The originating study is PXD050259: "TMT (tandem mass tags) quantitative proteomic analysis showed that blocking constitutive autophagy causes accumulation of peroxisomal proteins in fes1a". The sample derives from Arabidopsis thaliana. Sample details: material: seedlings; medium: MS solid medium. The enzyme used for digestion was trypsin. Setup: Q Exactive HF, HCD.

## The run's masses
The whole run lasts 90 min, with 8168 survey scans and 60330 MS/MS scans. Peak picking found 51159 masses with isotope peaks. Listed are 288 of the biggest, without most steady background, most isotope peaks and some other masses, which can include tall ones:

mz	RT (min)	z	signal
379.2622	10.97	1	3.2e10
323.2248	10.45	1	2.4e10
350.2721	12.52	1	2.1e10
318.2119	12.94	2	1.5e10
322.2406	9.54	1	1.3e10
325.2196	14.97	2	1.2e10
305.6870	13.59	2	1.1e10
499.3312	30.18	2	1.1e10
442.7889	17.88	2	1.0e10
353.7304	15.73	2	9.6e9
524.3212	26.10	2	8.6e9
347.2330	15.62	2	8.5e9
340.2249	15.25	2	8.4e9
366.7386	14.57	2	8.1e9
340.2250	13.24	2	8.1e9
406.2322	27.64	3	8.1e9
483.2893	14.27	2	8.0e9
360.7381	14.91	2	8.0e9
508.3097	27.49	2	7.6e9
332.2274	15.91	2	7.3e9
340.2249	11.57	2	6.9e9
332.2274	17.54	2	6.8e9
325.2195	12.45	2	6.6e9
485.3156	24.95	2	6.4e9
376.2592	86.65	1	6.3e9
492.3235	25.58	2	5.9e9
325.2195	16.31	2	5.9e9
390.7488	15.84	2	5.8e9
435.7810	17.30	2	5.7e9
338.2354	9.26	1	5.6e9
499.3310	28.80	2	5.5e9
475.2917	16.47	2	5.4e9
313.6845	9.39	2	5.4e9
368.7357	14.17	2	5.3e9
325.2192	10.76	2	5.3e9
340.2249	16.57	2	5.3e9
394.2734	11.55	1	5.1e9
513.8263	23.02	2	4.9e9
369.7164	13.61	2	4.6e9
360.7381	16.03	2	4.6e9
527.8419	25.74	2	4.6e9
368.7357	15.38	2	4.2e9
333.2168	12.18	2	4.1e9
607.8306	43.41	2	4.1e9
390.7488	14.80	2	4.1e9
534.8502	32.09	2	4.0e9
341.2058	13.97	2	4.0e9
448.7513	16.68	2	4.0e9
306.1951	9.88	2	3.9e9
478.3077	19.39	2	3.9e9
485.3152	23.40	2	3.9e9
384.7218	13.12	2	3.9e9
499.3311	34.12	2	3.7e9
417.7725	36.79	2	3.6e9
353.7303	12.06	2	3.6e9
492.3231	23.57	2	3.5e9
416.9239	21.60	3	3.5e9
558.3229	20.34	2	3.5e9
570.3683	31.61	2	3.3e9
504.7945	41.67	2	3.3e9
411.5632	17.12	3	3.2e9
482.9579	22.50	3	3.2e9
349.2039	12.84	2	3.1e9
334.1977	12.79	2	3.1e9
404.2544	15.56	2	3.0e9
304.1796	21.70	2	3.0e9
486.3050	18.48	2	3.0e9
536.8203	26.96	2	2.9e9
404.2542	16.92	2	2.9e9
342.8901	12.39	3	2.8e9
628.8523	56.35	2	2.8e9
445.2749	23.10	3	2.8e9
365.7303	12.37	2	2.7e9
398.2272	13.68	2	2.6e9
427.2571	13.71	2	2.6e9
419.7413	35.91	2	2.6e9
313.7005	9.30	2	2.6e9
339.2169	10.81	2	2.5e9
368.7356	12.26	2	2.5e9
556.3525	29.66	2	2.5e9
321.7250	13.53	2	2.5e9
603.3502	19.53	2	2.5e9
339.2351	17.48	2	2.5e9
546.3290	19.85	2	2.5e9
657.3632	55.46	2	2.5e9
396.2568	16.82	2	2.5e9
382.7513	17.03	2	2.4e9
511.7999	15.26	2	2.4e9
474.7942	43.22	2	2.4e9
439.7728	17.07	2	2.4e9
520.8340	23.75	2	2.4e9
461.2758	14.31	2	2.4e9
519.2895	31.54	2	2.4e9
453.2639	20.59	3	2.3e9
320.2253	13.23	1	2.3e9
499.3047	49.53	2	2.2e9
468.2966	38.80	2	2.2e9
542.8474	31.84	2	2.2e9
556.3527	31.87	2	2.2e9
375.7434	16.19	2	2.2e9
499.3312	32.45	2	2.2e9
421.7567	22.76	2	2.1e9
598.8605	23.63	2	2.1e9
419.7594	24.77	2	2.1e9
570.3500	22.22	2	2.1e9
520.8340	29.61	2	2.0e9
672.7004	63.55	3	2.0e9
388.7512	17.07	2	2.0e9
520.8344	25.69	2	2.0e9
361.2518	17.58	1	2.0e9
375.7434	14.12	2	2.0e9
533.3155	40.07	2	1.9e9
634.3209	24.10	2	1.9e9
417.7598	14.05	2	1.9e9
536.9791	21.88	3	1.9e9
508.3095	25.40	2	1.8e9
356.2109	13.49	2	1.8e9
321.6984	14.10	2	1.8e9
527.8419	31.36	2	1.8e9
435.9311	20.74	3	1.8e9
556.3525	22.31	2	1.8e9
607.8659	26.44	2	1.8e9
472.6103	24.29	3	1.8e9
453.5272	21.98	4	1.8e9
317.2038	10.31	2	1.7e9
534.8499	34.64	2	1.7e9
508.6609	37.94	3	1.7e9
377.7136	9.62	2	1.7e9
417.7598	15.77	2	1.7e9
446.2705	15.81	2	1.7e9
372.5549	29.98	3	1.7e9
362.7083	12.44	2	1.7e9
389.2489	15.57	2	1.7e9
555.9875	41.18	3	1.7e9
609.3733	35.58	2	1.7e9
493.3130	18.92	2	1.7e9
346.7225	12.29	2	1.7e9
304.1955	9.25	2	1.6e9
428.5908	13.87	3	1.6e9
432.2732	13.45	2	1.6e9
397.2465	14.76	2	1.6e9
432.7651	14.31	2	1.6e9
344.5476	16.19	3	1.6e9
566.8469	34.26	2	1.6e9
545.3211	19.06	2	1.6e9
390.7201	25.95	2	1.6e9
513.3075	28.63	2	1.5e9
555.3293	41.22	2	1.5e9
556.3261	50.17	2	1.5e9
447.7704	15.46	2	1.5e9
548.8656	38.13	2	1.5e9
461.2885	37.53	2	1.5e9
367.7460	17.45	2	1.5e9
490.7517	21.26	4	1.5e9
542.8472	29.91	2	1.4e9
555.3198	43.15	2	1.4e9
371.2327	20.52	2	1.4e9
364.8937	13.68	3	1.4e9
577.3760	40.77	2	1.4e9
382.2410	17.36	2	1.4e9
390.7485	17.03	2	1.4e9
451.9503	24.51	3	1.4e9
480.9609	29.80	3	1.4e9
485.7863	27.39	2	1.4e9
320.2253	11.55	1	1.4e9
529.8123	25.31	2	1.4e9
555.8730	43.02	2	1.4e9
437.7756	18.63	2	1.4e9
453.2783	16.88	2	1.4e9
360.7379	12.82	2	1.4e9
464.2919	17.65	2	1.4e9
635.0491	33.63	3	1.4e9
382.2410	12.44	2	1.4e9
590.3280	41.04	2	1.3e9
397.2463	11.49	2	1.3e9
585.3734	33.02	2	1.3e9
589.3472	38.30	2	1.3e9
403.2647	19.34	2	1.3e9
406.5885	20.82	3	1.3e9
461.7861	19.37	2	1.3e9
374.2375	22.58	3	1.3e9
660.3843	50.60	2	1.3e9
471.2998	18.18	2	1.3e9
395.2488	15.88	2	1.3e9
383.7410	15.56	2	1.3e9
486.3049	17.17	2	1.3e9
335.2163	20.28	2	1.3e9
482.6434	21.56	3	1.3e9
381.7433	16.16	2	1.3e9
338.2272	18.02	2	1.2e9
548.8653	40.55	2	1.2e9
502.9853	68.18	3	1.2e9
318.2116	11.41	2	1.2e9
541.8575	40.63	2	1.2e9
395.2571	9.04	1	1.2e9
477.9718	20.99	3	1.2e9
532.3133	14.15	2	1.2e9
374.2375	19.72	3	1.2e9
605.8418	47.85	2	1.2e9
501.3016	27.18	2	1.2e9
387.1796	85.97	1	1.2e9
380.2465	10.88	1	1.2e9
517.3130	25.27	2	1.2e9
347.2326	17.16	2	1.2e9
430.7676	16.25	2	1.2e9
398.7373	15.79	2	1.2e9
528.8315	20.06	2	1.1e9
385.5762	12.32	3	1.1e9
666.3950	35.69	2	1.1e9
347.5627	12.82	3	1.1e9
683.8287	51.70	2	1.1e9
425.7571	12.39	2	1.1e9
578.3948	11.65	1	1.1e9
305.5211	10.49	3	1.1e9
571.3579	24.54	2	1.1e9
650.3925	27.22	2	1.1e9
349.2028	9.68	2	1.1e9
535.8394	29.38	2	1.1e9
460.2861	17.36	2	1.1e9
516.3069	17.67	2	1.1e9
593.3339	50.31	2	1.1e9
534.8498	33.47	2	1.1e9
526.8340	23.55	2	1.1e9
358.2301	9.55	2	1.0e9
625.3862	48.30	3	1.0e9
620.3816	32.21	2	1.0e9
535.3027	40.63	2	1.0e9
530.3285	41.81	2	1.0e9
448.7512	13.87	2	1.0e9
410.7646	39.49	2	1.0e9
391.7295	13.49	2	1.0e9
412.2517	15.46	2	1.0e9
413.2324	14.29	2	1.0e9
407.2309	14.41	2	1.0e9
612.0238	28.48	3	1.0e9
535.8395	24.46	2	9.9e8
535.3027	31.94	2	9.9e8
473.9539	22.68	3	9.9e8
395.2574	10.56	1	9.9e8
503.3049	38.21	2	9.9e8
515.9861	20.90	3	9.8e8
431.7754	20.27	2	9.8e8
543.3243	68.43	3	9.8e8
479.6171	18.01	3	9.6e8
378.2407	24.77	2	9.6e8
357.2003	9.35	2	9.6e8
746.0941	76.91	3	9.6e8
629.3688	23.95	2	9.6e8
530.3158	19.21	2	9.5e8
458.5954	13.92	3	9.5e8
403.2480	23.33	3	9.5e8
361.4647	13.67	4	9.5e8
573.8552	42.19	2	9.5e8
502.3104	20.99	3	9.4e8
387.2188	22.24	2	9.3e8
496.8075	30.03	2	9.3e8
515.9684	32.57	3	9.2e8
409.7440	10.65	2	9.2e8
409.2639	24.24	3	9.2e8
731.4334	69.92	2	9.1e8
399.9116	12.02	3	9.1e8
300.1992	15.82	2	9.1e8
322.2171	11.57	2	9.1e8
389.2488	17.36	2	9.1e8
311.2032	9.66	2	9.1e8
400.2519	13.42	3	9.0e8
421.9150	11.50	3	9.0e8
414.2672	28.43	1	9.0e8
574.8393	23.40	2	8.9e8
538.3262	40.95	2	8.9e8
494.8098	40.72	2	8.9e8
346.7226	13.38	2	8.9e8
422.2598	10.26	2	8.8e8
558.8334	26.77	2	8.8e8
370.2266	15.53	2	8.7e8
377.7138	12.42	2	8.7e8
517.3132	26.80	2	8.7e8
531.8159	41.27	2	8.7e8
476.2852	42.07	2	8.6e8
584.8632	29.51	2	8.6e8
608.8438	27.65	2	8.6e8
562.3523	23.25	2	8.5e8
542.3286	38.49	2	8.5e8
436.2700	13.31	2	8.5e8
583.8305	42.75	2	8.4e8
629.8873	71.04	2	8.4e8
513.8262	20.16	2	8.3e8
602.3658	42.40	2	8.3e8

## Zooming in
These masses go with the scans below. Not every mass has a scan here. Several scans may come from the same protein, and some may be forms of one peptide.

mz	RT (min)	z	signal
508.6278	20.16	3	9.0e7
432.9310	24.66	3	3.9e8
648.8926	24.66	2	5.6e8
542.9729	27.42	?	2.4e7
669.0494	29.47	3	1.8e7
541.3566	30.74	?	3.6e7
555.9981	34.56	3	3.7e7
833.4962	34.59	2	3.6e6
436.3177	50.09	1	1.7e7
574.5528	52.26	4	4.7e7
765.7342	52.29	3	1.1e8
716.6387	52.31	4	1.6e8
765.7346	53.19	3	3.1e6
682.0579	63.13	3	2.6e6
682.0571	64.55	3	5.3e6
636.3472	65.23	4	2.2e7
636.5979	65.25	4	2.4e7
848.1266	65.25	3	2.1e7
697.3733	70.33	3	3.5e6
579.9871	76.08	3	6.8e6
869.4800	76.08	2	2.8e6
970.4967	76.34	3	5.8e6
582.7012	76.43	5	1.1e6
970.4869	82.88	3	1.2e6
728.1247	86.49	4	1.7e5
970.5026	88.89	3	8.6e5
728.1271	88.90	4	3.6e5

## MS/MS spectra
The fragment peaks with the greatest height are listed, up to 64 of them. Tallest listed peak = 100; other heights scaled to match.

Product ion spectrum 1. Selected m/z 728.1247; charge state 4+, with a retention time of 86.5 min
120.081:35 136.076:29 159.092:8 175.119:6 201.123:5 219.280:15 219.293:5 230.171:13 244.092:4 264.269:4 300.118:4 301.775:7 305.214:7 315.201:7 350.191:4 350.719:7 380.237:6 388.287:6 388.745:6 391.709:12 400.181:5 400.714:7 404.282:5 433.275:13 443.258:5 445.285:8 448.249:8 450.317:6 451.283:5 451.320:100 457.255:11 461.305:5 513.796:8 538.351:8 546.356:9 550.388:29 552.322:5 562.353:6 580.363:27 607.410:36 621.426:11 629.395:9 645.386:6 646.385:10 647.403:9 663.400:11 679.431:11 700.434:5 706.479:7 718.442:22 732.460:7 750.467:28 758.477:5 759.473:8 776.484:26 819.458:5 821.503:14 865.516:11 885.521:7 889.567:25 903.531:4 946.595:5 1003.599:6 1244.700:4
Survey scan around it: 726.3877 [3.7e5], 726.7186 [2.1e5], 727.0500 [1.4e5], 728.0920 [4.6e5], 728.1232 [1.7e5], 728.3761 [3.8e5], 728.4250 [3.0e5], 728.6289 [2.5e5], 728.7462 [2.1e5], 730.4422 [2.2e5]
Annotation: 451.320 is y1, 607.410 is y3, 120.081 is immonium F, 550.388 is y2, 136.076 is immonium Y, 718.442 is b4, 433.275 is b1, 865.516 is b5, 647.403 is b3, 546.356 is b2, 629.395 is b3-H2O, 159.092 is immonium W, 706.479 is y4, 305.214 is whole tag, 201.123 is internal-TV, 700.434 is b4-H2O, 244.092 is internal-DGA
Ranked matches:
1) [TMTpro]-QLTAFGSDDGTVWDDGAYVGVK[TMTpro] | very likely, 90%

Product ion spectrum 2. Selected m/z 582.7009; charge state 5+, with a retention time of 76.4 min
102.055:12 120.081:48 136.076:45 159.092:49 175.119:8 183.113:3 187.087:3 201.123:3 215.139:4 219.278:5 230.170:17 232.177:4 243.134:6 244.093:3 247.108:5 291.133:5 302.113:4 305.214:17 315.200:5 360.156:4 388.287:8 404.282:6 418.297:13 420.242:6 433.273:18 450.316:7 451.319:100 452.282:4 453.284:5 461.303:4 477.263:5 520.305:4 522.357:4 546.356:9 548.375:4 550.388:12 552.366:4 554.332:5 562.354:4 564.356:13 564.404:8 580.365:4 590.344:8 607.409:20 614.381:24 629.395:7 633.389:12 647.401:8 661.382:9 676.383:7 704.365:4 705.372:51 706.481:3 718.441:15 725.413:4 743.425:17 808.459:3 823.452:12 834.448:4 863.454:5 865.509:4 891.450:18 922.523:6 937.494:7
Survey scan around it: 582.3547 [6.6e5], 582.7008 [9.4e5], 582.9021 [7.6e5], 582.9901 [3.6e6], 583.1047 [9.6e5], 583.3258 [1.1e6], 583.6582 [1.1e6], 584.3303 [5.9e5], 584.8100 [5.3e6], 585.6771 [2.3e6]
The same neutral mass as scan 1, at another charge, but 10 min earlier. Shared peaks include scan 1's b2, b3, b4, b5, y1, y2, y3 and y4.
Annotation: 451.319 is y1, 159.092 is immonium W, 120.081 is immonium F, 136.076 is immonium Y, 607.409 is y3, 433.273 is b1, 305.214 is whole tag, 718.441 is b4, 550.388 is y2, 546.356 is b2, 647.401 is b3, 629.395 is b3-H2O, 922.523 is b6, 865.509 is b5, 215.139 is internal-LT, 302.113 is internal-WD, 706.481 is y4, 201.123 is internal-TV, 183.113 is internal-TV-H2O, 244.093 is internal-DGA
Ranked matches:
1) [TMTpro]-QLTAFGSDDGTVWDDGAYVGVK[TMTpro] | very likely, 90%
Looks chimeric with: [TMTpro]-DGIDWLEYK[TMTpro], 3+, precursor 582.99. Ions: 477.263 is b2, 590.344 is b3, 614.381 is y2, 705.372 is b4, 743.425 is y3, 891.450 is b5

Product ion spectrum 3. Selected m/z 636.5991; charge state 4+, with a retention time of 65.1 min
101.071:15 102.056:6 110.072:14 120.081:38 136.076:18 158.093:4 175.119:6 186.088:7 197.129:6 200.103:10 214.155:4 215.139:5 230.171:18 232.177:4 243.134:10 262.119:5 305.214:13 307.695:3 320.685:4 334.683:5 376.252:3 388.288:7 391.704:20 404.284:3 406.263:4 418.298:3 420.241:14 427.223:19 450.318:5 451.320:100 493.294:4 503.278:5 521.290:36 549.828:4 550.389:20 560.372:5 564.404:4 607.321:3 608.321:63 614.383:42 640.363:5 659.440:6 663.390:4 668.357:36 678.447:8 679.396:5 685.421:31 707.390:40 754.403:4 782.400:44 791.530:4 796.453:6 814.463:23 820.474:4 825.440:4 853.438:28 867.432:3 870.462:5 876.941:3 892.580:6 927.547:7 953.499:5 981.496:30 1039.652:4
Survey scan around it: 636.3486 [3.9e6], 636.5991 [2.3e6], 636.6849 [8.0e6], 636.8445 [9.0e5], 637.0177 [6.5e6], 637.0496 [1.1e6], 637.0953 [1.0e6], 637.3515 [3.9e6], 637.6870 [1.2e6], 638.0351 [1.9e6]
Annotation: 451.320 is y1, 608.321 is b3, 707.390 is b4, 120.081 is immonium F, 853.438 is y13-NH3^2, 550.389 is y2, 101.071 is immonium Q, 110.072 is immonium H, 305.214 is whole tag, 678.447 is y3, 102.056 is immonium E, 892.580 is y5, 679.396 is a4, 820.474 is b5, 1039.652 is y6, 791.530 is y4, 493.294 is b2, 406.263 is b1
Ranked matches:
1) [TMTpro]-TSDVIGSDEGTHFTLQVK[TMTpro] at M+1 | near certain, 99%

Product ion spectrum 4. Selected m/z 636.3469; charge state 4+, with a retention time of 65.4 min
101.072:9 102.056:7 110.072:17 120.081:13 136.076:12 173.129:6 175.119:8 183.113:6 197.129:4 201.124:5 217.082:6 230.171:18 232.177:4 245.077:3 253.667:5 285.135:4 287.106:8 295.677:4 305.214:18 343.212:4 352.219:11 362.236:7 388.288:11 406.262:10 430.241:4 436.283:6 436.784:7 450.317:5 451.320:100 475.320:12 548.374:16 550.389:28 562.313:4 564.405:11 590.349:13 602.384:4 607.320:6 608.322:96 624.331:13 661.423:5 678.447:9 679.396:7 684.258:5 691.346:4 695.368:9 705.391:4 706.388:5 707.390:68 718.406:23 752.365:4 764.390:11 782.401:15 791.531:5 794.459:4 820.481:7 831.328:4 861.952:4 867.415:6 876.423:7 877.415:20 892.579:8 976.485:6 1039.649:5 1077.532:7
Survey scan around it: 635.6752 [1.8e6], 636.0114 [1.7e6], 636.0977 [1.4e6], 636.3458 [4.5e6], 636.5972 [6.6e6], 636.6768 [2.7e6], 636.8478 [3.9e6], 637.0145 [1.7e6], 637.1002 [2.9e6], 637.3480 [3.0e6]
Annotation: 451.320 is y1, 608.322 is b3, 707.390 is b4, 550.389 is y2, 305.214 is whole tag, 110.072 is immonium H, 120.081 is immonium F, 406.262 is b1, 678.447 is y3, 101.072 is immonium Q, 892.579 is y5, 102.056 is immonium E, 820.481 is b5, 876.423 is b14^2, 679.396 is a4, 217.082 is internal-DE-CO, 867.415 is b14-H2O^2, 791.531 is y4, 661.423 is y3-NH3, 1039.649 is y6, 861.952 is y13^2, 285.135 is internal-HF, 752.365 is b12^2, 245.077 is internal-DE
Ranked matches:
1) [TMTpro]-TSDVIGSDEGTHFTLQVK[TMTpro] | near certain, 99%
Looks chimeric with: [TMTpro]-GFDASLSEDDIK[TMTpro], 3+, precursor 635.68. Ions: 564.405 is y2, 624.331 is b3, 695.368 is b4, 782.401 is b5, 794.459 is y4

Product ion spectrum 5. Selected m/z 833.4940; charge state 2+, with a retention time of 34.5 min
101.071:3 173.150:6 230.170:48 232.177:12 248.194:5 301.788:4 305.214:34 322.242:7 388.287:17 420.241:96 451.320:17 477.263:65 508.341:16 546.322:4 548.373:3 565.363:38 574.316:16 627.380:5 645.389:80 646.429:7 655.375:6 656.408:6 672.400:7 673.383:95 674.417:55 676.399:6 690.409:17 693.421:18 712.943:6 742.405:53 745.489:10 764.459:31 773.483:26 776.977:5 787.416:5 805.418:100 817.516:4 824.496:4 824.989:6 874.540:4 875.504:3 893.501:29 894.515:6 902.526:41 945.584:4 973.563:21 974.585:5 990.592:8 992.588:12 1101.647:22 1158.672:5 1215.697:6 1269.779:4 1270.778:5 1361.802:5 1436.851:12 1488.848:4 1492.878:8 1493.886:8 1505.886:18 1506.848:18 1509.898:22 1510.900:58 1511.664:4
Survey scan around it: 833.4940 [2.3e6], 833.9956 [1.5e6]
Annotation: 674.417 is b3, 902.526 is b5, 565.363 is y3, 305.214 is whole tag, 764.459 is y5, 893.501 is y6, 773.483 is b4, 973.563 is b6, 693.421 is y4, 451.320 is y1, 508.341 is y2, 745.489 is a4, 656.408 is b3-H2O, 712.943 is y8^2, 676.399 is y4-NH3, 101.071 is immonium Q
Ranked matches:
1) [Acetyl]-AQK[TMTpro]VEAQGGK[TMTpro] | near certain, 99%

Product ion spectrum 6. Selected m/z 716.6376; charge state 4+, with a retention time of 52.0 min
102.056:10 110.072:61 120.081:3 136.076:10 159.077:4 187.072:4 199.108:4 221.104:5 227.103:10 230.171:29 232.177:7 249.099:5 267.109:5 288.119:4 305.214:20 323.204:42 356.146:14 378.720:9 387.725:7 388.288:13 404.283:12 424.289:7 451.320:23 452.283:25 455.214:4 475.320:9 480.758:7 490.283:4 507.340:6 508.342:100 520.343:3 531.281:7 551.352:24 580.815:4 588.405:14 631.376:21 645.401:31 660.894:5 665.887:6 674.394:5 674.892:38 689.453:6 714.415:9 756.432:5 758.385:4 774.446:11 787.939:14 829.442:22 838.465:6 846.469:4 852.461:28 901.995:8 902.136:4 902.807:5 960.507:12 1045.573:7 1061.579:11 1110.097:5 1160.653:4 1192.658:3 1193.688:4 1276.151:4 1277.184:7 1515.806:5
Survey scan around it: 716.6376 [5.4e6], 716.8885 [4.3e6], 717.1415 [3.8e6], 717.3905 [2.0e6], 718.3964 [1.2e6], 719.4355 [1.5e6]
Annotation: 508.342 is y2, 110.072 is immonium H, 323.204 is y3^2, 674.892 is b6^2, 645.401 is y3, 852.461 is b9^2, 452.283 is b1, 551.352 is b2, 451.320 is y1, 829.442 is b4, 631.376 is b5^2, 305.214 is whole tag, 787.939 is b8^2, 356.146 is internal-PEE, 960.507 is y6, 774.446 is y4, 227.103 is internal-PE, 136.076 is immonium Y, 102.056 is immonium E, 714.415 is b3, 378.720 is y4-H2O^2, 901.995 is b10^2, 480.758 is y6^2, 387.725 is y4^2, 531.281 is y7^2, 424.289 is a1, 665.887 is b6-H2O^2, 249.099 is internal-EH-H2O, 267.109 is internal-EH, 756.432 is y4-H2O, 159.077 is internal-TG, 758.385 is y11^2, 187.072 is internal-GE, 199.108 is internal-PE-CO, 580.815 is y8^2, 455.214 is internal-PEEV, 288.119 is internal-TGE, 120.081 is immonium F, 520.343 is internal-K[TMTpro]S
Ranked matches:
1) [TMTpro]-FVYDK[TMTpro]SPEEVTGEEHGK[TMTpro] | near certain, 99%

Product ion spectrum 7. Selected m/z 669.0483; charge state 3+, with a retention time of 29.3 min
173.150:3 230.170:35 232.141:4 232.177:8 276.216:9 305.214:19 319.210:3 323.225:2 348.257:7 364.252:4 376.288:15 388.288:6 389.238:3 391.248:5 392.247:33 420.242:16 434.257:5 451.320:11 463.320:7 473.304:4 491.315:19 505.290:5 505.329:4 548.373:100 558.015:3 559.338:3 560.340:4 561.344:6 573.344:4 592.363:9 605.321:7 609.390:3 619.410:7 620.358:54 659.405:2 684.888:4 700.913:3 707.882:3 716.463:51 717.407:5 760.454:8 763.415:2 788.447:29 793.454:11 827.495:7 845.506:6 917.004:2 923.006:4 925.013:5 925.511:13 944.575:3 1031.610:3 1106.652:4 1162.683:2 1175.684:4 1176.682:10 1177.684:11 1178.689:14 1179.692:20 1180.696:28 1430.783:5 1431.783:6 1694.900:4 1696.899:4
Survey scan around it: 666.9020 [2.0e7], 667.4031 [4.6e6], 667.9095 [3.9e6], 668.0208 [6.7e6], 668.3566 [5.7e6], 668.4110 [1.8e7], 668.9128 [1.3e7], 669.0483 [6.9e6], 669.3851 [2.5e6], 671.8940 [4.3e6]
Annotation: 392.247 is a1, 305.214 is whole tag, 420.242 is b1, 451.320 is y1, 793.454 is y12^2, 592.363 is y3-NH3, 605.321 is b3, 700.913 is y10^2, 609.390 is y3
Ranked matches:
1) [TMTpro]-N[Deamidated]GQPEQAPLRGTK[TMTpro] | long shot, 30%

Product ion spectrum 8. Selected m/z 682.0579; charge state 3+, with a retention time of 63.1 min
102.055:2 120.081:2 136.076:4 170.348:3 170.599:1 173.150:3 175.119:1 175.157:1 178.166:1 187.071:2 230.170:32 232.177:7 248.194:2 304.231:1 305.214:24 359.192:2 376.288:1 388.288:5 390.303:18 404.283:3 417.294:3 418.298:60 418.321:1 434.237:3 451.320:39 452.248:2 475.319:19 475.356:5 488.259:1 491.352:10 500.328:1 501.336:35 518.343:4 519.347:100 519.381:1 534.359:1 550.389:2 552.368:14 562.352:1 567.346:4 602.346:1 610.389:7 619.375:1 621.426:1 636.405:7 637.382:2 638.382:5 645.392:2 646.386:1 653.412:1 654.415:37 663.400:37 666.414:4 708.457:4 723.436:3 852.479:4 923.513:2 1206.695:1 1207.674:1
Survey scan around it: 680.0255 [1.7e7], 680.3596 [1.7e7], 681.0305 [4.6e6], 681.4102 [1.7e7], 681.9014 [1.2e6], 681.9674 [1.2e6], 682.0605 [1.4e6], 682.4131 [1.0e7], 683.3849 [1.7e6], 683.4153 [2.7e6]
Annotation: 451.320 is y1, 305.214 is whole tag, 666.414 is b3, 852.479 is b5, 708.457 is y4, 136.076 is immonium Y, 567.346 is b2, 404.283 is b1, 723.436 is b4, 550.389 is y2, 923.513 is b6, 621.426 is y3, 376.288 is a1
Ranked matches:
1) [TMTpro]-VYVGQ[Deamidated]AQDGISAVK[TMTpro] | very likely, 90%

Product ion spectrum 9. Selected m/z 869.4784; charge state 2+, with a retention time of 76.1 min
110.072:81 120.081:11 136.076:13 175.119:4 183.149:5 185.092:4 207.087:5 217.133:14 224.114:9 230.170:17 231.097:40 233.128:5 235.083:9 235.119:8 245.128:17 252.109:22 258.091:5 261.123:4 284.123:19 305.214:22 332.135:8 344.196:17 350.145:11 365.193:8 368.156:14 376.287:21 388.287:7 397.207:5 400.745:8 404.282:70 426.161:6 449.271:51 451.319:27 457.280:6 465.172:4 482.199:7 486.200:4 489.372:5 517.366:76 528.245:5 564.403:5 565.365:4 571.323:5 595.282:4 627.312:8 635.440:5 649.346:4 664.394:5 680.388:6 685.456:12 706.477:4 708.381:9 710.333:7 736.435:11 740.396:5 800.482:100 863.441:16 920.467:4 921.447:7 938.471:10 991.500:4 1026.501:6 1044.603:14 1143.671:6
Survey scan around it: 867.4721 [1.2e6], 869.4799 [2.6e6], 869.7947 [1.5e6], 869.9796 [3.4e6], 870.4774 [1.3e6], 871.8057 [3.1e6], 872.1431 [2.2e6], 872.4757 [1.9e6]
Annotation: 800.482 is b5, 110.072 is immonium H, 517.366 is b2, 404.282 is b1, 231.097 is y2, 305.214 is whole tag, 252.109 is internal-NH, 376.287 is a1, 284.123 is internal-PAD, 344.196 is internal-PFV, 245.128 is internal-PF, 217.133 is internal-PF-CO, 1044.603 is b7, 368.156 is y3, 685.456 is b4, 120.081 is immonium F, 350.145 is y3-H2O, 938.471 is y8, 708.381 is internal-PFVINH, 224.114 is internal-NH-CO, 235.119 is internal-HP, 627.312 is internal-PADPFV, 365.193 is internal-INH, 482.199 is y4, 921.447 is y8-NH3, 1143.671 is b8, 457.280 is internal-PFVI, 571.323 is internal-PFVIN, 397.207 is internal-LPAD, 528.245 is internal-PADPF, 489.372 is a2, 595.282 is y5, 920.467 is y8-H2O, 465.172 is y4-NH3
Ranked matches:
1) [TMTpro]-VLPADPFVINHPD | near certain, 99%

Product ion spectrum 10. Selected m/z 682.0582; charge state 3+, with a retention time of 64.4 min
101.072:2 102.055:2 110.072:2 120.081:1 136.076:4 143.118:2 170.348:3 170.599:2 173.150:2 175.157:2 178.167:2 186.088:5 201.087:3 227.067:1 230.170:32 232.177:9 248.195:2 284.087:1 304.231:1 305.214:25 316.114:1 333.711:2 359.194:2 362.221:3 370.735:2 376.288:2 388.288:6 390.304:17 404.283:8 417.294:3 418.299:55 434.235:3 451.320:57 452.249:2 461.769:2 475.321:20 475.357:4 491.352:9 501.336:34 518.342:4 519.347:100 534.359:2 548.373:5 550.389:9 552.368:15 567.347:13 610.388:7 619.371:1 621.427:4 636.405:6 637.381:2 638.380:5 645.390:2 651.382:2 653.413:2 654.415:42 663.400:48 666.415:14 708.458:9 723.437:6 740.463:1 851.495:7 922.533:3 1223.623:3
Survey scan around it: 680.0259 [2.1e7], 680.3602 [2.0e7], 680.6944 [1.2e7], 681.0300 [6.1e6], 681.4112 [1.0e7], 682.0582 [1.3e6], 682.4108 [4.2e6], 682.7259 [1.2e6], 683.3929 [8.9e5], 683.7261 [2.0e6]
Same precursor as scan 8. A modification may sit on another residue here, which would move the fragments between the two sites. Shared peaks include scan 8's b1, b2, b3, b4, y1, y2, y3 and y4.
Annotation: 451.320 is y1, 305.214 is whole tag, 666.415 is b3, 567.347 is b2, 550.389 is y2, 708.458 is y4, 404.283 is b1, 851.495 is b5, 723.437 is b4, 136.076 is immonium Y, 621.427 is y3, 922.533 is b6, 1223.623 is b9, 376.288 is a1, 101.072 is immonium Q, 316.114 is internal-AQ[Deamidated]D
Ranked matches:
1) [TMTpro]-VYVGQAQ[Deamidated]DGISAVK[TMTpro] | very likely, 85%

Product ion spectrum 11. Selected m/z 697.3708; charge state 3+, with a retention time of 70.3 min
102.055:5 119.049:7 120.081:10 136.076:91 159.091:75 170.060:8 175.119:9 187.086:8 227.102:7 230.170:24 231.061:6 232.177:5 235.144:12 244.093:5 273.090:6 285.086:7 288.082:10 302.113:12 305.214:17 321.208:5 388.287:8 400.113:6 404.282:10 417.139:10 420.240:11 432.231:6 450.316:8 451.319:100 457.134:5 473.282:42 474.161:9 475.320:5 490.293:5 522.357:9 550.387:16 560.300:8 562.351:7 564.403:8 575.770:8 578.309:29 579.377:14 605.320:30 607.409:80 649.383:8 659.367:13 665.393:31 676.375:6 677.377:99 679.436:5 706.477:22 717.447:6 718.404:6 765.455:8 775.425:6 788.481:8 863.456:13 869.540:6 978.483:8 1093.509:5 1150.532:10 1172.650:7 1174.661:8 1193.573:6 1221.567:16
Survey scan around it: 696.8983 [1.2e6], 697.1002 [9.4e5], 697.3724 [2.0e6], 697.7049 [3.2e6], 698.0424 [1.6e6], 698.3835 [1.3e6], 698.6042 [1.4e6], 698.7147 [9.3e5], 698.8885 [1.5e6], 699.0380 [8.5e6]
Against scan 2, the neutral mass is about 819.38 Da lighter. Shared peaks include that scan's y1, y2, y3 and y4.
Annotation: 451.319 is y1, 677.377 is b4, 136.076 is immonium Y, 607.409 is y3, 159.091 is immonium W, 605.320 is y9-H2O^2, 578.309 is b3, 706.477 is y4, 305.214 is whole tag, 550.387 is y2, 1221.567 is b9, 659.367 is b4-H2O, 863.456 is b5, 302.113 is internal-WD, 420.240 is b1, 417.139 is internal-WDD, 1150.532 is b8, 288.082 is internal-DDG, 474.161 is internal-WDDG, 649.383 is a4, 978.483 is b6, 560.300 is b3-H2O, 231.061 is internal-DD, 869.540 is y5, 1193.573 is a9, 1093.509 is b7, 244.093 is internal-DGA
Ranked matches:
1) [TMTpro]-DGTVWDDGAYVGVK[TMTpro] | near certain, 99%

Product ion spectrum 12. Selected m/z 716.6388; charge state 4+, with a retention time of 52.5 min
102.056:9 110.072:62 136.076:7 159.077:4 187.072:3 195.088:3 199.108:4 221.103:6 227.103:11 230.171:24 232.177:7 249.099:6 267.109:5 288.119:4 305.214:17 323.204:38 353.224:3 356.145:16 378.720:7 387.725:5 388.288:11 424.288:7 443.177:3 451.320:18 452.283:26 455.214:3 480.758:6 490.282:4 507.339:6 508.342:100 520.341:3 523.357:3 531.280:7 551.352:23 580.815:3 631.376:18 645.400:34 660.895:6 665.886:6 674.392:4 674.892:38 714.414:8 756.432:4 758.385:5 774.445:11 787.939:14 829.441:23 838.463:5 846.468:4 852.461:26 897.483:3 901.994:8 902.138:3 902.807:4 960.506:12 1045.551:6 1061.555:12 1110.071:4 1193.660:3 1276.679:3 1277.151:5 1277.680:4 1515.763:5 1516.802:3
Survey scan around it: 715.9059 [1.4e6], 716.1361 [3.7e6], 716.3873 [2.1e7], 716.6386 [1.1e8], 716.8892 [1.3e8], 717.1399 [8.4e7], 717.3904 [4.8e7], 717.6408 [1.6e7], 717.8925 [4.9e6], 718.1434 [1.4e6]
Same precursor as scan 6. Recurring here: that scan's y3^2, y4, y4^2, y6, y6^2, y7^2, y8^2 and y11^2.
Annotation: 508.342 is y2, 110.072 is immonium H, 323.204 is y3^2, 674.892 is b6^2, 645.400 is y3, 452.283 is b1, 852.461 is b9^2, 551.352 is b2, 829.441 is b4, 631.376 is b5^2, 451.320 is y1, 305.214 is whole tag, 356.145 is internal-PEE, 787.939 is b8^2, 1061.555 is y7, 960.506 is y6, 227.103 is internal-PE, 774.445 is y4, 102.056 is immonium E, 714.414 is b3, 901.994 is b10^2, 424.288 is a1, 136.076 is immonium Y, 378.720 is y4-H2O^2, 531.280 is y7^2, 480.758 is y6^2, 665.886 is b6-H2O^2, 249.099 is internal-EH-H2O, 1045.551 is b13^2, 267.109 is internal-EH, 387.725 is y4^2, 758.385 is y11^2, 1515.763 is y11, 1110.071 is b14^2, 756.432 is y4-H2O, 159.077 is internal-TG, 199.108 is internal-PE-CO, 288.119 is internal-TGE, 520.341 is internal-K[TMTpro]S, 187.072 is internal-GE, 443.177 is internal-SPEE, 580.815 is y8^2, 195.088 is internal-HG, 455.214 is internal-PEEV, 523.357 is a2
Ranked matches:
1) [TMTpro]-FVYDK[TMTpro]SPEEVTGEEHGK[TMTpro] | near certain, 99%

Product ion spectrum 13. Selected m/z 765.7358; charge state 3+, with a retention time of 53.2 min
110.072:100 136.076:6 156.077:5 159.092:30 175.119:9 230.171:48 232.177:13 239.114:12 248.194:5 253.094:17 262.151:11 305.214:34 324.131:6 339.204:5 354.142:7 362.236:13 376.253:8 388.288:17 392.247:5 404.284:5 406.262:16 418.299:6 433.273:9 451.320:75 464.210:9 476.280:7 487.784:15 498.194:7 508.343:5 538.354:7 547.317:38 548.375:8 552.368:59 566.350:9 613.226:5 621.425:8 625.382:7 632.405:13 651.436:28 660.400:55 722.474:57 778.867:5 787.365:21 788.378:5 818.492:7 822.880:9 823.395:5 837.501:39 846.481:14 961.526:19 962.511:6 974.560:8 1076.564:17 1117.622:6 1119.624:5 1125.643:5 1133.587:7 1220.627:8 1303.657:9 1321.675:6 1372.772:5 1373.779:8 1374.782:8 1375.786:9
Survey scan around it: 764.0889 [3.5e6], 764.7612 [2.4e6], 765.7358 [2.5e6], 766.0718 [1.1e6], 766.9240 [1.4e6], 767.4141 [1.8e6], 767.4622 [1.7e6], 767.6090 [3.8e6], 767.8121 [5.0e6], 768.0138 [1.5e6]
Annotation: 110.072 is immonium H, 451.320 is y1, 552.368 is y2, 722.474 is y4, 660.400 is b4, 837.501 is y5, 547.317 is b3, 305.214 is whole tag, 159.092 is immonium W, 651.436 is y3, 787.365 is b12^2, 253.094 is internal-HD, 487.784 is y6^2, 846.481 is b5, 362.236 is b1, 632.405 is a4, 239.114 is internal-TH, 433.273 is b2, 822.880 is b13^2, 974.560 is y6, 354.142 is internal-THD, 324.131 is internal-HDA
Ranked matches:
1) [TMTpro]-GANLWDDGSTHDAVTK[TMTpro] | near certain, 99%

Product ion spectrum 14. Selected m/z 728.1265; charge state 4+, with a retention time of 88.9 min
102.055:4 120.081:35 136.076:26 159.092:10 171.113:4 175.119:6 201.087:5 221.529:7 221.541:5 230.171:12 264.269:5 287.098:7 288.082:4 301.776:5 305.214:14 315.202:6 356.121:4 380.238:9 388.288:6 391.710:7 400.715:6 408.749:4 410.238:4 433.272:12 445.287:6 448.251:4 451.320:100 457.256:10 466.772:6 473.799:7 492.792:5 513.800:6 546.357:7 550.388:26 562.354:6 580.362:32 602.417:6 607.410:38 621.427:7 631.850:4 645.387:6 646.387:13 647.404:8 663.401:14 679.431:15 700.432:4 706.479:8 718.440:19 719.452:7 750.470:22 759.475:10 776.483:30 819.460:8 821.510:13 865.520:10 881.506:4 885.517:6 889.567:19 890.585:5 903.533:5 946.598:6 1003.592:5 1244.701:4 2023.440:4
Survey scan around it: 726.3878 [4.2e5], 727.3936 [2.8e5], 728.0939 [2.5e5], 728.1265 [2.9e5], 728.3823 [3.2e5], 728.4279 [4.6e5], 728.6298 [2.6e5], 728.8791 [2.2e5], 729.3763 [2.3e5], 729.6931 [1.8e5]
Same precursor as scan 1, but 2 min later. The peaks in common include scan 1's b1, b2, b3, b4, y1, y2, y3 and y4.
Annotation: 451.320 is y1, 607.410 is y3, 120.081 is immonium F, 550.388 is y2, 136.076 is immonium Y, 718.440 is b4, 305.214 is whole tag, 433.272 is b1, 159.092 is immonium W, 647.404 is b3, 706.479 is y4, 546.357 is b2, 700.432 is b4-H2O, 288.082 is internal-DDG
Ranked matches:
1) [TMTpro]-QLTAFGSDDGTVWDDGAYVGVK[TMTpro] | very likely, 90%

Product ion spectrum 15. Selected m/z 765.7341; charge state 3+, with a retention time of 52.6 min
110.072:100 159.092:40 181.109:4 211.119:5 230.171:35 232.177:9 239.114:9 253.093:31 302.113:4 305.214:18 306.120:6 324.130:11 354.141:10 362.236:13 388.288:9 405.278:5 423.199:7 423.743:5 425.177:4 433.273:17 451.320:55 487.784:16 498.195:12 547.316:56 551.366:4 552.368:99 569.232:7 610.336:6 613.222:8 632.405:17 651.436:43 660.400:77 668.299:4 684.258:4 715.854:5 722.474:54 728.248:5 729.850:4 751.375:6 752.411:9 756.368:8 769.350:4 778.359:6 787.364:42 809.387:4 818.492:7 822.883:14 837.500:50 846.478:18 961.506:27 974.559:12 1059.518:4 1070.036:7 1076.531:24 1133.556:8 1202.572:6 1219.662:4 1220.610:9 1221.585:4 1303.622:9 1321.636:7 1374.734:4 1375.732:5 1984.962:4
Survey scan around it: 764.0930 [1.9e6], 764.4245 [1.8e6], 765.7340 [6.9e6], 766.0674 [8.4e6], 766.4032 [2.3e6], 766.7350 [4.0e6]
The same precursor as scan 13. The peaks in common include scan 13's b13^2, y1, y2, y3, y4, y5, y6 and y6^2.
Annotation: 110.072 is immonium H, 552.368 is y2, 660.400 is b4, 547.316 is b3, 451.320 is y1, 722.474 is y4, 837.500 is y5, 651.436 is y3, 787.364 is b12^2, 159.092 is immonium W, 253.093 is internal-HD, 961.506 is b6, 1076.531 is b7, 305.214 is whole tag, 846.478 is b5, 433.273 is b2, 632.405 is a4, 487.784 is y6^2, 822.883 is b13^2, 362.236 is b1, 974.559 is y6, 324.130 is internal-HDA, 354.141 is internal-THD, 239.114 is internal-TH, 1303.622 is b10-H2O, 1133.556 is b8, 1321.636 is b10, 423.199 is internal-HDAV, 610.336 is y9^2, 778.359 is b12-H2O^2, 1202.572 is b9-H2O, 211.119 is internal-TH-CO, 405.278 is a2, 302.113 is internal-WD, 425.177 is internal-THDA, 1219.662 is y9, 729.850 is b11^2
Ranked matches:
1) [TMTpro]-GANLWDDGSTHDAVTK[TMTpro] | near certain, 99%

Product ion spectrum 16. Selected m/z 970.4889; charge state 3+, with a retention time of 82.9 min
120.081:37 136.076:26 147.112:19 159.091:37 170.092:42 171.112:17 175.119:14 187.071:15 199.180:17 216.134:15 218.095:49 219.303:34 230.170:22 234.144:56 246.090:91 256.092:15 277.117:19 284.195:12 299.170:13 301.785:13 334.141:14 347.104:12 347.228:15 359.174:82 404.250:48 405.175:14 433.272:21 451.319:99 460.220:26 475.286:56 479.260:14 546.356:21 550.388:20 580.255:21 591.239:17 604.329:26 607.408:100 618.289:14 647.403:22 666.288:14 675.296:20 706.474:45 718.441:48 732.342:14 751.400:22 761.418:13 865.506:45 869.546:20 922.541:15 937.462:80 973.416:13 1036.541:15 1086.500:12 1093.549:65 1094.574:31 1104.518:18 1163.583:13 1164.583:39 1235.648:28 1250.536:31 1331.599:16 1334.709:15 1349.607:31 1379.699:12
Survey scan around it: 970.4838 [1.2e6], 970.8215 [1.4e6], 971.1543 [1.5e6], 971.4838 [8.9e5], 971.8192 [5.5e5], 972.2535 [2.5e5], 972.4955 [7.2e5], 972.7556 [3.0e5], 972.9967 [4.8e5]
The same neutral mass as scan 2, at another charge, but 7 min later. Recurring here: scan 2's b2, b3, b4, b5, y1, y2, y3 and y4.
Annotation: 607.408 is y3, 451.319 is y1, 718.441 is b4, 865.506 is b5, 706.474 is y4, 120.081 is immonium F, 159.091 is immonium W, 136.076 is immonium Y, 647.403 is b3, 546.356 is b2, 433.272 is b1, 550.388 is y2, 869.546 is y5
Ranked matches:
1) [TMTpro]-QLTAFGSDDGTVWDDGAYVGVK[TMTpro] | very likely, 90%

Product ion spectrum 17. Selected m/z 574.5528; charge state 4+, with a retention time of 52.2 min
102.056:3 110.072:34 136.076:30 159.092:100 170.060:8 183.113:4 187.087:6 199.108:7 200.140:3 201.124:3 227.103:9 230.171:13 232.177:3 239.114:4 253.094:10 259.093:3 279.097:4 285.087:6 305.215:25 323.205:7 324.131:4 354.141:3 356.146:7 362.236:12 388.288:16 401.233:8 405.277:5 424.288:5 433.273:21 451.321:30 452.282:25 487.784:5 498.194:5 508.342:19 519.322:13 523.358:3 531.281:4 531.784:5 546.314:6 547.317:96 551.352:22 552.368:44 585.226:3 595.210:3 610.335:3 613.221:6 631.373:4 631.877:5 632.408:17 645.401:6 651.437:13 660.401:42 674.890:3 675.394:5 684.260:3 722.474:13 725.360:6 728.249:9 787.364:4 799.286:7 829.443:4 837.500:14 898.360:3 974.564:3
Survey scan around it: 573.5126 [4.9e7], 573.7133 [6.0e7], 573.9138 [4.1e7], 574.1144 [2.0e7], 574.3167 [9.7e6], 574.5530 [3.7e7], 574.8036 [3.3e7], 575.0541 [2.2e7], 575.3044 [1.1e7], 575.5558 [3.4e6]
The same neutral mass as scan 15, at another charge and at about the same time. Shared peaks include scan 15's y1, y2, y3, y4, y5, y6, y6^2 and y9^2.
Annotation: 159.092 is immonium W, 547.317 is b3, 552.368 is y2, 660.401 is b4, 110.072 is immonium H, 451.321 is y1, 305.215 is whole tag, 433.273 is b2, 632.408 is a4, 837.500 is y5, 722.474 is y4, 651.437 is y3, 519.322 is a3, 362.236 is b1, 253.094 is internal-HD, 725.360 is y11^2, 487.784 is y6^2, 405.277 is a2, 787.364 is b12^2, 183.113 is internal-VT-H2O, 239.114 is internal-TH, 324.131 is internal-HDA, 354.141 is internal-THD, 201.124 is internal-VT, 974.564 is y6, 610.335 is y9^2
Ranked matches:
1) [TMTpro]-GANLWDDGSTHDAVTK[TMTpro] | near certain, 99%

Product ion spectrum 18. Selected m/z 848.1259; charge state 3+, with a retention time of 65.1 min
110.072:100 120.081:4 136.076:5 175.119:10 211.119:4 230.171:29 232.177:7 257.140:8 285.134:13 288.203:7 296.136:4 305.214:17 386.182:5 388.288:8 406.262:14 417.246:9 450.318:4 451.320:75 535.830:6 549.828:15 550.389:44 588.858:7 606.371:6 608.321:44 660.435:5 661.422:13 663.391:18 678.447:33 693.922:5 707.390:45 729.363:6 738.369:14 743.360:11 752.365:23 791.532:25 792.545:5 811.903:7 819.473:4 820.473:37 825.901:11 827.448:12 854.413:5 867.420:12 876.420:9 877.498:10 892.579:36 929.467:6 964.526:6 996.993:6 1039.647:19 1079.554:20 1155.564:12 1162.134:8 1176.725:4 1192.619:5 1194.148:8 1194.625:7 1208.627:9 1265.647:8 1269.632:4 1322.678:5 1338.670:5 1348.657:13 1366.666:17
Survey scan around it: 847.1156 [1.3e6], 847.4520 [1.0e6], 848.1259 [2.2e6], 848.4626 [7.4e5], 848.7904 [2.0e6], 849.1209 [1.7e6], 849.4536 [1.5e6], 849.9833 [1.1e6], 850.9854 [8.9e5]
The same neutral mass as scan 4, at another charge and at about the same time. The peaks in common include that scan's b12^2, b14^2, y1, y2, y3, y4, y5 and y6.
Annotation: 110.072 is immonium H, 451.320 is y1, 707.390 is b4, 608.321 is b3, 550.389 is y2, 820.473 is b5, 892.579 is y5, 678.447 is y3, 791.532 is y4, 752.365 is b12^2, 1079.554 is b8, 1039.647 is y6, 305.214 is whole tag, 1366.666 is b11, 406.262 is b1, 1348.657 is b11-H2O, 285.134 is internal-HF, 661.422 is y3-NH3, 867.420 is b14-H2O^2, 743.360 is b12-H2O^2, 825.901 is b13^2, 877.498 is b6, 876.420 is b14^2, 257.140 is internal-HF-CO, 588.858 is y7^2, 996.993 is b16^2, 964.526 is b7, 660.435 is y3-H2O, 386.182 is internal-THF, 1338.670 is a11, 120.081 is immonium F, 296.136 is internal-GTH
Ranked matches:
1) [TMTpro]-TSDVIGSDEGTHFTLQVK[TMTpro] | near certain, 99%

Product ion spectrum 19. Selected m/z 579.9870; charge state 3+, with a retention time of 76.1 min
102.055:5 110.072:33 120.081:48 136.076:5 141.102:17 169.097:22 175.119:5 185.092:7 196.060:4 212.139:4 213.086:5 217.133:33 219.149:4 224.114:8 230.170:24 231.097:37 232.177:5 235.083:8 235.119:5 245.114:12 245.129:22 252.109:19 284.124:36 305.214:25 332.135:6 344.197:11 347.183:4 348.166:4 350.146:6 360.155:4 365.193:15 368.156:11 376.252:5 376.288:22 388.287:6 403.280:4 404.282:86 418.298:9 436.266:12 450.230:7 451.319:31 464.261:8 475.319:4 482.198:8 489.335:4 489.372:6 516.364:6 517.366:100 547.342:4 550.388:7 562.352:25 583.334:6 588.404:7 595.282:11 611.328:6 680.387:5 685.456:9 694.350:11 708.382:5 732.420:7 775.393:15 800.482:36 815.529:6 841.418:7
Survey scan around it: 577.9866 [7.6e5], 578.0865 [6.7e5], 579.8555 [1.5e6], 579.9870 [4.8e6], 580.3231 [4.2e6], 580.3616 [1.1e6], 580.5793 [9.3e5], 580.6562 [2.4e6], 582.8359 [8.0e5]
Same neutral mass as scan 9, in a different charge state and at about the same time. Recurring here: scan 9's b1, b2, b4, b5, y2, y3, y4 and y5.
Annotation: 517.366 is b2, 404.282 is b1, 120.081 is immonium F, 231.097 is y2, 284.124 is internal-PAD, 800.482 is b5, 110.072 is immonium H, 217.133 is internal-PF-CO, 305.214 is whole tag, 376.288 is a1, 245.129 is internal-PF, 169.097 is internal-PA, 252.109 is internal-NH, 141.102 is internal-PA-CO, 365.193 is internal-INH, 694.350 is y6, 368.156 is y3, 344.197 is internal-PFV, 595.282 is y5, 685.456 is b4, 464.261 is internal-VINH, 224.114 is internal-NH-CO, 482.198 is y4, 841.418 is y7, 350.146 is y3-H2O, 489.372 is a2, 708.382 is internal-PFVINH, 235.119 is internal-HP, 213.086 is y2-H2O, 360.155 is internal-DPF
Ranked matches:
1) [TMTpro]-VLPADPFVINHPD | near certain, 99%

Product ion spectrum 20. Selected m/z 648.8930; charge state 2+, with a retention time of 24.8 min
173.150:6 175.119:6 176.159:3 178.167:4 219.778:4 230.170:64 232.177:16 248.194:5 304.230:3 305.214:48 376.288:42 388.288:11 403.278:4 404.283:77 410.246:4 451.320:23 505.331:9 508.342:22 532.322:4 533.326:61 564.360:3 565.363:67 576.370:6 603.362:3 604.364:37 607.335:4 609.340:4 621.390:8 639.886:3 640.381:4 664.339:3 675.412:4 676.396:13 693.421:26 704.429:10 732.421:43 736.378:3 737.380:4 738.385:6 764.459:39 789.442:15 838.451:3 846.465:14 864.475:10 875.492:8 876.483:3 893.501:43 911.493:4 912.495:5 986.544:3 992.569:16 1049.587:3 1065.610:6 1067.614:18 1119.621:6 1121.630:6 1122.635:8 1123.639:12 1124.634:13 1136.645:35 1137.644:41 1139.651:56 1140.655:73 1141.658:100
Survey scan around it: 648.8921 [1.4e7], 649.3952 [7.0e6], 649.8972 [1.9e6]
Relative to scan 5, this peptide measures about 369.20 Da lighter. The peaks in common include that scan's y1, y2, y3, y4, y5 and y6. Shifted by that mass: scan 5's b4 to 404.283 (b1 here), b5 to 533.326 (b2 here), b6 to 604.364 (b3 here).
Annotation: 404.283 is b1, 565.363 is y3, 533.326 is b2, 305.214 is whole tag, 893.501 is y6, 732.421 is b4, 376.288 is a1, 764.459 is y5, 604.364 is b3, 693.421 is y4, 451.320 is y1, 508.342 is y2, 789.442 is b5, 846.465 is b6, 676.396 is y4-NH3, 704.429 is a4, 505.331 is a2, 875.492 is y6-H2O, 576.370 is a3, 640.381 is precursor-NH3^2, 675.412 is y4-H2O, 639.886 is precursor-H2O^2, 876.483 is y6-NH3
Ranked matches:
1) [TMTpro]-VEAQGGK[TMTpro] | near certain, 99%

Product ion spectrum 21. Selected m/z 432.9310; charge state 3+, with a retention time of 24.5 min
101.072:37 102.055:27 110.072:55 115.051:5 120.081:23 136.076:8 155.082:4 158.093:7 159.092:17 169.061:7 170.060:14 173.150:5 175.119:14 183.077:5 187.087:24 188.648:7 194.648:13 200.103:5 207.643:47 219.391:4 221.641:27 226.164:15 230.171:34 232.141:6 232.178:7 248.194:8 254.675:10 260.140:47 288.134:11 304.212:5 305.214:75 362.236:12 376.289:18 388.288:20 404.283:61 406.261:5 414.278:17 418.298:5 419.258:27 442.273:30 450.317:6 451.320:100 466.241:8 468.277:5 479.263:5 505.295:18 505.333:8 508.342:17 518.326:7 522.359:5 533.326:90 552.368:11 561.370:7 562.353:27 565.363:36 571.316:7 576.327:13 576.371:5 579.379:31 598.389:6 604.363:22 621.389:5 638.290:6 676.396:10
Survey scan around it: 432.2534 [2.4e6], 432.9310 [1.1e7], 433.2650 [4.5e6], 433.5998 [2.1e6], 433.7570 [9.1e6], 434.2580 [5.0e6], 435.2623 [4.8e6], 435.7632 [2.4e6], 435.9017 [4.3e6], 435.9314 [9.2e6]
The same neutral mass as scan 20, at another charge and at about the same time. Shared peaks include scan 20's b1, b2, b3, y1, y2 and y3.
Annotation: 451.320 is y1, 533.326 is b2, 305.214 is whole tag, 404.283 is b1, 101.072 is immonium Q, 565.363 is y3, 102.055 is immonium E, 604.363 is b3, 376.289 is a1, 508.342 is y2, 226.164 is y1^2, 254.675 is y2^2, 676.396 is y4-NH3, 505.333 is a2, 576.371 is a3
Ranked matches:
1) [TMTpro]-VEAQGGK[TMTpro] | very likely, 95%

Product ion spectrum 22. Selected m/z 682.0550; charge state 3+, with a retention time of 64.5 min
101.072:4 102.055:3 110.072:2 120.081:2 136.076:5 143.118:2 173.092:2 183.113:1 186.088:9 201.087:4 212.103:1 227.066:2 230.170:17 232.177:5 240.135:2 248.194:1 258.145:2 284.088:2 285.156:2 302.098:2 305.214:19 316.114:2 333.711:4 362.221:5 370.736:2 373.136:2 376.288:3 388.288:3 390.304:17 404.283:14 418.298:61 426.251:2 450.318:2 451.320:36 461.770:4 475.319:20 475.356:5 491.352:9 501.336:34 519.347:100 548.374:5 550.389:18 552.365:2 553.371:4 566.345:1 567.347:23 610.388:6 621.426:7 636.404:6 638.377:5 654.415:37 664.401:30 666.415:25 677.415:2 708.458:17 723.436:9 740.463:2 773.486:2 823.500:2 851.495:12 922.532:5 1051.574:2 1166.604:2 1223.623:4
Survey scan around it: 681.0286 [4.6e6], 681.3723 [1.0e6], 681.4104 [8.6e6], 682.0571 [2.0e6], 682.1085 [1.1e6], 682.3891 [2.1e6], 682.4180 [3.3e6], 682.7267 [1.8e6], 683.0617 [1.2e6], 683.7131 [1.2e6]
The same precursor as scan 8. A modification may sit on another residue here, which would move the fragments between the two sites. Recurring here: scan 8's b1, b2, b3, b4, y1, y2, y3 and y4.
Annotation: 451.320 is y1, 666.415 is b3, 567.347 is b2, 305.214 is whole tag, 550.389 is y2, 708.458 is y4, 404.283 is b1, 851.495 is b5, 723.436 is b4, 621.426 is y3, 136.076 is immonium Y, 922.532 is b6, 1223.623 is b9, 101.072 is immonium Q, 376.288 is a1, 240.135 is internal-GIS-H2O, 823.500 is a5, 316.114 is internal-AQ[Deamidated]D, 1051.574 is b7, 258.145 is internal-GIS, 302.098 is internal-Q[Deamidated]DG, 1166.604 is b8, 285.156 is internal-VGQ, 373.136 is internal-AQ[Deamidated]DG
Ranked matches:
1) [TMTpro]-VYVGQAQ[Deamidated]DGISAVK[TMTpro] | near certain, 99%

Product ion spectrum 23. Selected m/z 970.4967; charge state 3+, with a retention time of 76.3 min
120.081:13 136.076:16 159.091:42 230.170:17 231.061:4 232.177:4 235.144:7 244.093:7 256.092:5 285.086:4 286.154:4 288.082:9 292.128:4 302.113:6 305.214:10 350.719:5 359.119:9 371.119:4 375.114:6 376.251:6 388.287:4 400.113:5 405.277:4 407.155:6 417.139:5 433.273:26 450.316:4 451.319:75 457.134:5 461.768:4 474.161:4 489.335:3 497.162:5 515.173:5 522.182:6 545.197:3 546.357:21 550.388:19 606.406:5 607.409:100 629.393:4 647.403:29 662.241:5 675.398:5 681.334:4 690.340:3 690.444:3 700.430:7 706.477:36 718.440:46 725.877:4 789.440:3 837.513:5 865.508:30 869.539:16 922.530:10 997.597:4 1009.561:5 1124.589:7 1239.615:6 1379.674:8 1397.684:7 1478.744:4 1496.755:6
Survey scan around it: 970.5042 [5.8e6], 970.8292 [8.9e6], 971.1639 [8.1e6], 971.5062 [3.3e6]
The same neutral mass as scan 2, in a different charge state and at about the same time. Recurring here: scan 2's b3, b4, b5, b6, y1, y2, y3 and y4.
Annotation: 607.409 is y3, 451.319 is y1, 718.440 is b4, 159.091 is immonium W, 706.477 is y4, 865.508 is b5, 647.403 is b3, 433.273 is b1, 546.357 is b2, 550.388 is y2, 869.539 is y5, 136.076 is immonium Y, 120.081 is immonium F, 922.530 is b6, 305.214 is whole tag, 288.082 is internal-DDG, 359.119 is internal-DDGA, 1379.674 is b11-H2O, 244.093 is internal-DGA, 700.430 is b4-H2O, 1397.684 is b11, 1124.589 is b8, 1496.755 is b12, 1239.615 is b9, 375.114 is internal-GSDD, 302.113 is internal-WD, 407.155 is internal-FGSD, 1009.561 is b7, 417.139 is internal-WDD, 837.513 is a5, 292.128 is internal-FGS, 629.393 is b3-H2O, 1478.744 is b12-H2O, 231.061 is internal-DD, 474.161 is internal-WDDG, 286.154 is internal-VW, 405.277 is a1, 997.597 is y7, 690.444 is a4
Ranked matches:
1) [TMTpro]-QLTAFGSDDGTVWDDGAYVGVK[TMTpro] | near certain, 99%

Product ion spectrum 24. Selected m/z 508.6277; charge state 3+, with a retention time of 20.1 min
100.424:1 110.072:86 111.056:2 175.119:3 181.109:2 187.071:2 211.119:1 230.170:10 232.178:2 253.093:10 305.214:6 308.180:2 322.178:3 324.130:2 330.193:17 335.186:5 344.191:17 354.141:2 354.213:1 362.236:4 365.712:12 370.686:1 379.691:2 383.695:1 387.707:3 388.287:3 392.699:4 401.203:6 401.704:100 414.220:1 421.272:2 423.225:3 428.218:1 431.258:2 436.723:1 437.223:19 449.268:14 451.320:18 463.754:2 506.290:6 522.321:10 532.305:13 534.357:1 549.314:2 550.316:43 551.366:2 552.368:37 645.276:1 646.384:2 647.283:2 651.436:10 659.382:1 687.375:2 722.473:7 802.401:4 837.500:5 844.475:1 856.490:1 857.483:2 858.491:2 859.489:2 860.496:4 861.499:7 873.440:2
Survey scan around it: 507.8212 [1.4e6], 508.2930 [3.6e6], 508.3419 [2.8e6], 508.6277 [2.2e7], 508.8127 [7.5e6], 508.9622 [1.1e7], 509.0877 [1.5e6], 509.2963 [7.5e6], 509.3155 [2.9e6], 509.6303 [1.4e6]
Against scan 15, the neutral mass is about 771.32 Da lighter. The peaks in common include that scan's b1, y1, y2, y3, y4 and y5. Moved by the same mass, divided by the ion's charge: scan 15's b10 to 550.316 (b3 here), b11^2 to 344.191 (b4^2 here), b12^2 to 401.704 (b5^2 here), b13^2 to 437.223 (b6^2 here).
Annotation: 401.704 is b5^2, 110.072 is immonium H, 550.316 is b3, 552.368 is y2, 437.223 is b6^2, 451.320 is y1, 344.191 is b4^2, 449.268 is b2, 532.305 is b3-H2O, 522.321 is a3, 253.093 is internal-HD, 651.436 is y3, 722.473 is y4, 305.214 is whole tag, 837.500 is y5, 335.186 is b4-H2O^2, 362.236 is b1, 802.401 is b5, 392.699 is b5-H2O^2, 324.130 is internal-HDA, 421.272 is a2, 873.440 is b6, 187.071 is internal-DA, 431.258 is b2-H2O, 687.375 is b4, 354.141 is internal-THD, 534.357 is y2-H2O, 659.382 is a4, 428.218 is b6-H2O^2
Ranked matches:
1) [TMTpro]-GSTHDAVTK[TMTpro] | near certain, 99%

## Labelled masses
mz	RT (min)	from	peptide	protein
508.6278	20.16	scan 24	[TMTpro]-GSTHDAVTK[TMTpro]	PBP1
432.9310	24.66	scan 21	[TMTpro]-VEAQGGK[TMTpro]	PBP1
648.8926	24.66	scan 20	[TMTpro]-VEAQGGK[TMTpro]	PBP1
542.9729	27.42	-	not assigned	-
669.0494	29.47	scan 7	[TMTpro]-N[Deamidated]GQPEQAPLRGTK[TMTpro] (only a guess)	PBP1, if the peptide is right
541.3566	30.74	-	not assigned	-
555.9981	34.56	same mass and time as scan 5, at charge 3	[Acetyl]-AQK[TMTpro]VEAQGGK[TMTpro]	PBP1
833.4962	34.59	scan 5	[Acetyl]-AQK[TMTpro]VEAQGGK[TMTpro]	PBP1
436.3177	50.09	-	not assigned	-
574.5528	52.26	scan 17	[TMTpro]-GANLWDDGSTHDAVTK[TMTpro]	PBP1
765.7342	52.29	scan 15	[TMTpro]-GANLWDDGSTHDAVTK[TMTpro]	PBP1
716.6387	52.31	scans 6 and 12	[TMTpro]-FVYDK[TMTpro]SPEEVTGEEHGK[TMTpro]	PBP1 (or a close relative)
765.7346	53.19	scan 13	[TMTpro]-GANLWDDGSTHDAVTK[TMTpro]	PBP1
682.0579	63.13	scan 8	[TMTpro]-VYVGQ[Deamidated]AQDGISAVK[TMTpro]	PBP1 (or a close relative)
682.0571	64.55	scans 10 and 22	[TMTpro]-VYVGQAQ[Deamidated]DGISAVK[TMTpro]	PBP1 (or a close relative)
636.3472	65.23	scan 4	[TMTpro]-TSDVIGSDEGTHFTLQVK[TMTpro]	PBP1
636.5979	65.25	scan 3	[TMTpro]-TSDVIGSDEGTHFTLQVK[TMTpro] at M+1	PBP1
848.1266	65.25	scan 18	[TMTpro]-TSDVIGSDEGTHFTLQVK[TMTpro]	PBP1
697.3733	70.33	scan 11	[TMTpro]-DGTVWDDGAYVGVK[TMTpro]	PBP1
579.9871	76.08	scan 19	[TMTpro]-VLPADPFVINHPD	PBP1
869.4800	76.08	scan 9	[TMTpro]-VLPADPFVINHPD	PBP1
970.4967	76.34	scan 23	[TMTpro]-QLTAFGSDDGTVWDDGAYVGVK[TMTpro]	PBP1
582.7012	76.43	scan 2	[TMTpro]-QLTAFGSDDGTVWDDGAYVGVK[TMTpro]	PBP1
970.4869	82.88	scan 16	[TMTpro]-QLTAFGSDDGTVWDDGAYVGVK[TMTpro]	PBP1
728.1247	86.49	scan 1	[TMTpro]-QLTAFGSDDGTVWDDGAYVGVK[TMTpro]	PBP1
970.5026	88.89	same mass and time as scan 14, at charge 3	[TMTpro]-QLTAFGSDDGTVWDDGAYVGVK[TMTpro]	PBP1
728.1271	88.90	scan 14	[TMTpro]-QLTAFGSDDGTVWDDGAYVGVK[TMTpro]	PBP1

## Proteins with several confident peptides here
- Scans 1, 2, 3, 4, 5, 6, 8, 9, 10, 11, 12, 13, 14, 15, 16, 17, 18, 19, 20, 21, 22, 23 and 24: 10 peptides of PYK10-binding protein 1 (PBP1, O04314). These scans cover residues 2-27, 62-74, 101-118, 154-175 and 177-207 of its 298 residues. 2 of the peptides could also come from a close relative. Scan 7 may belong here too.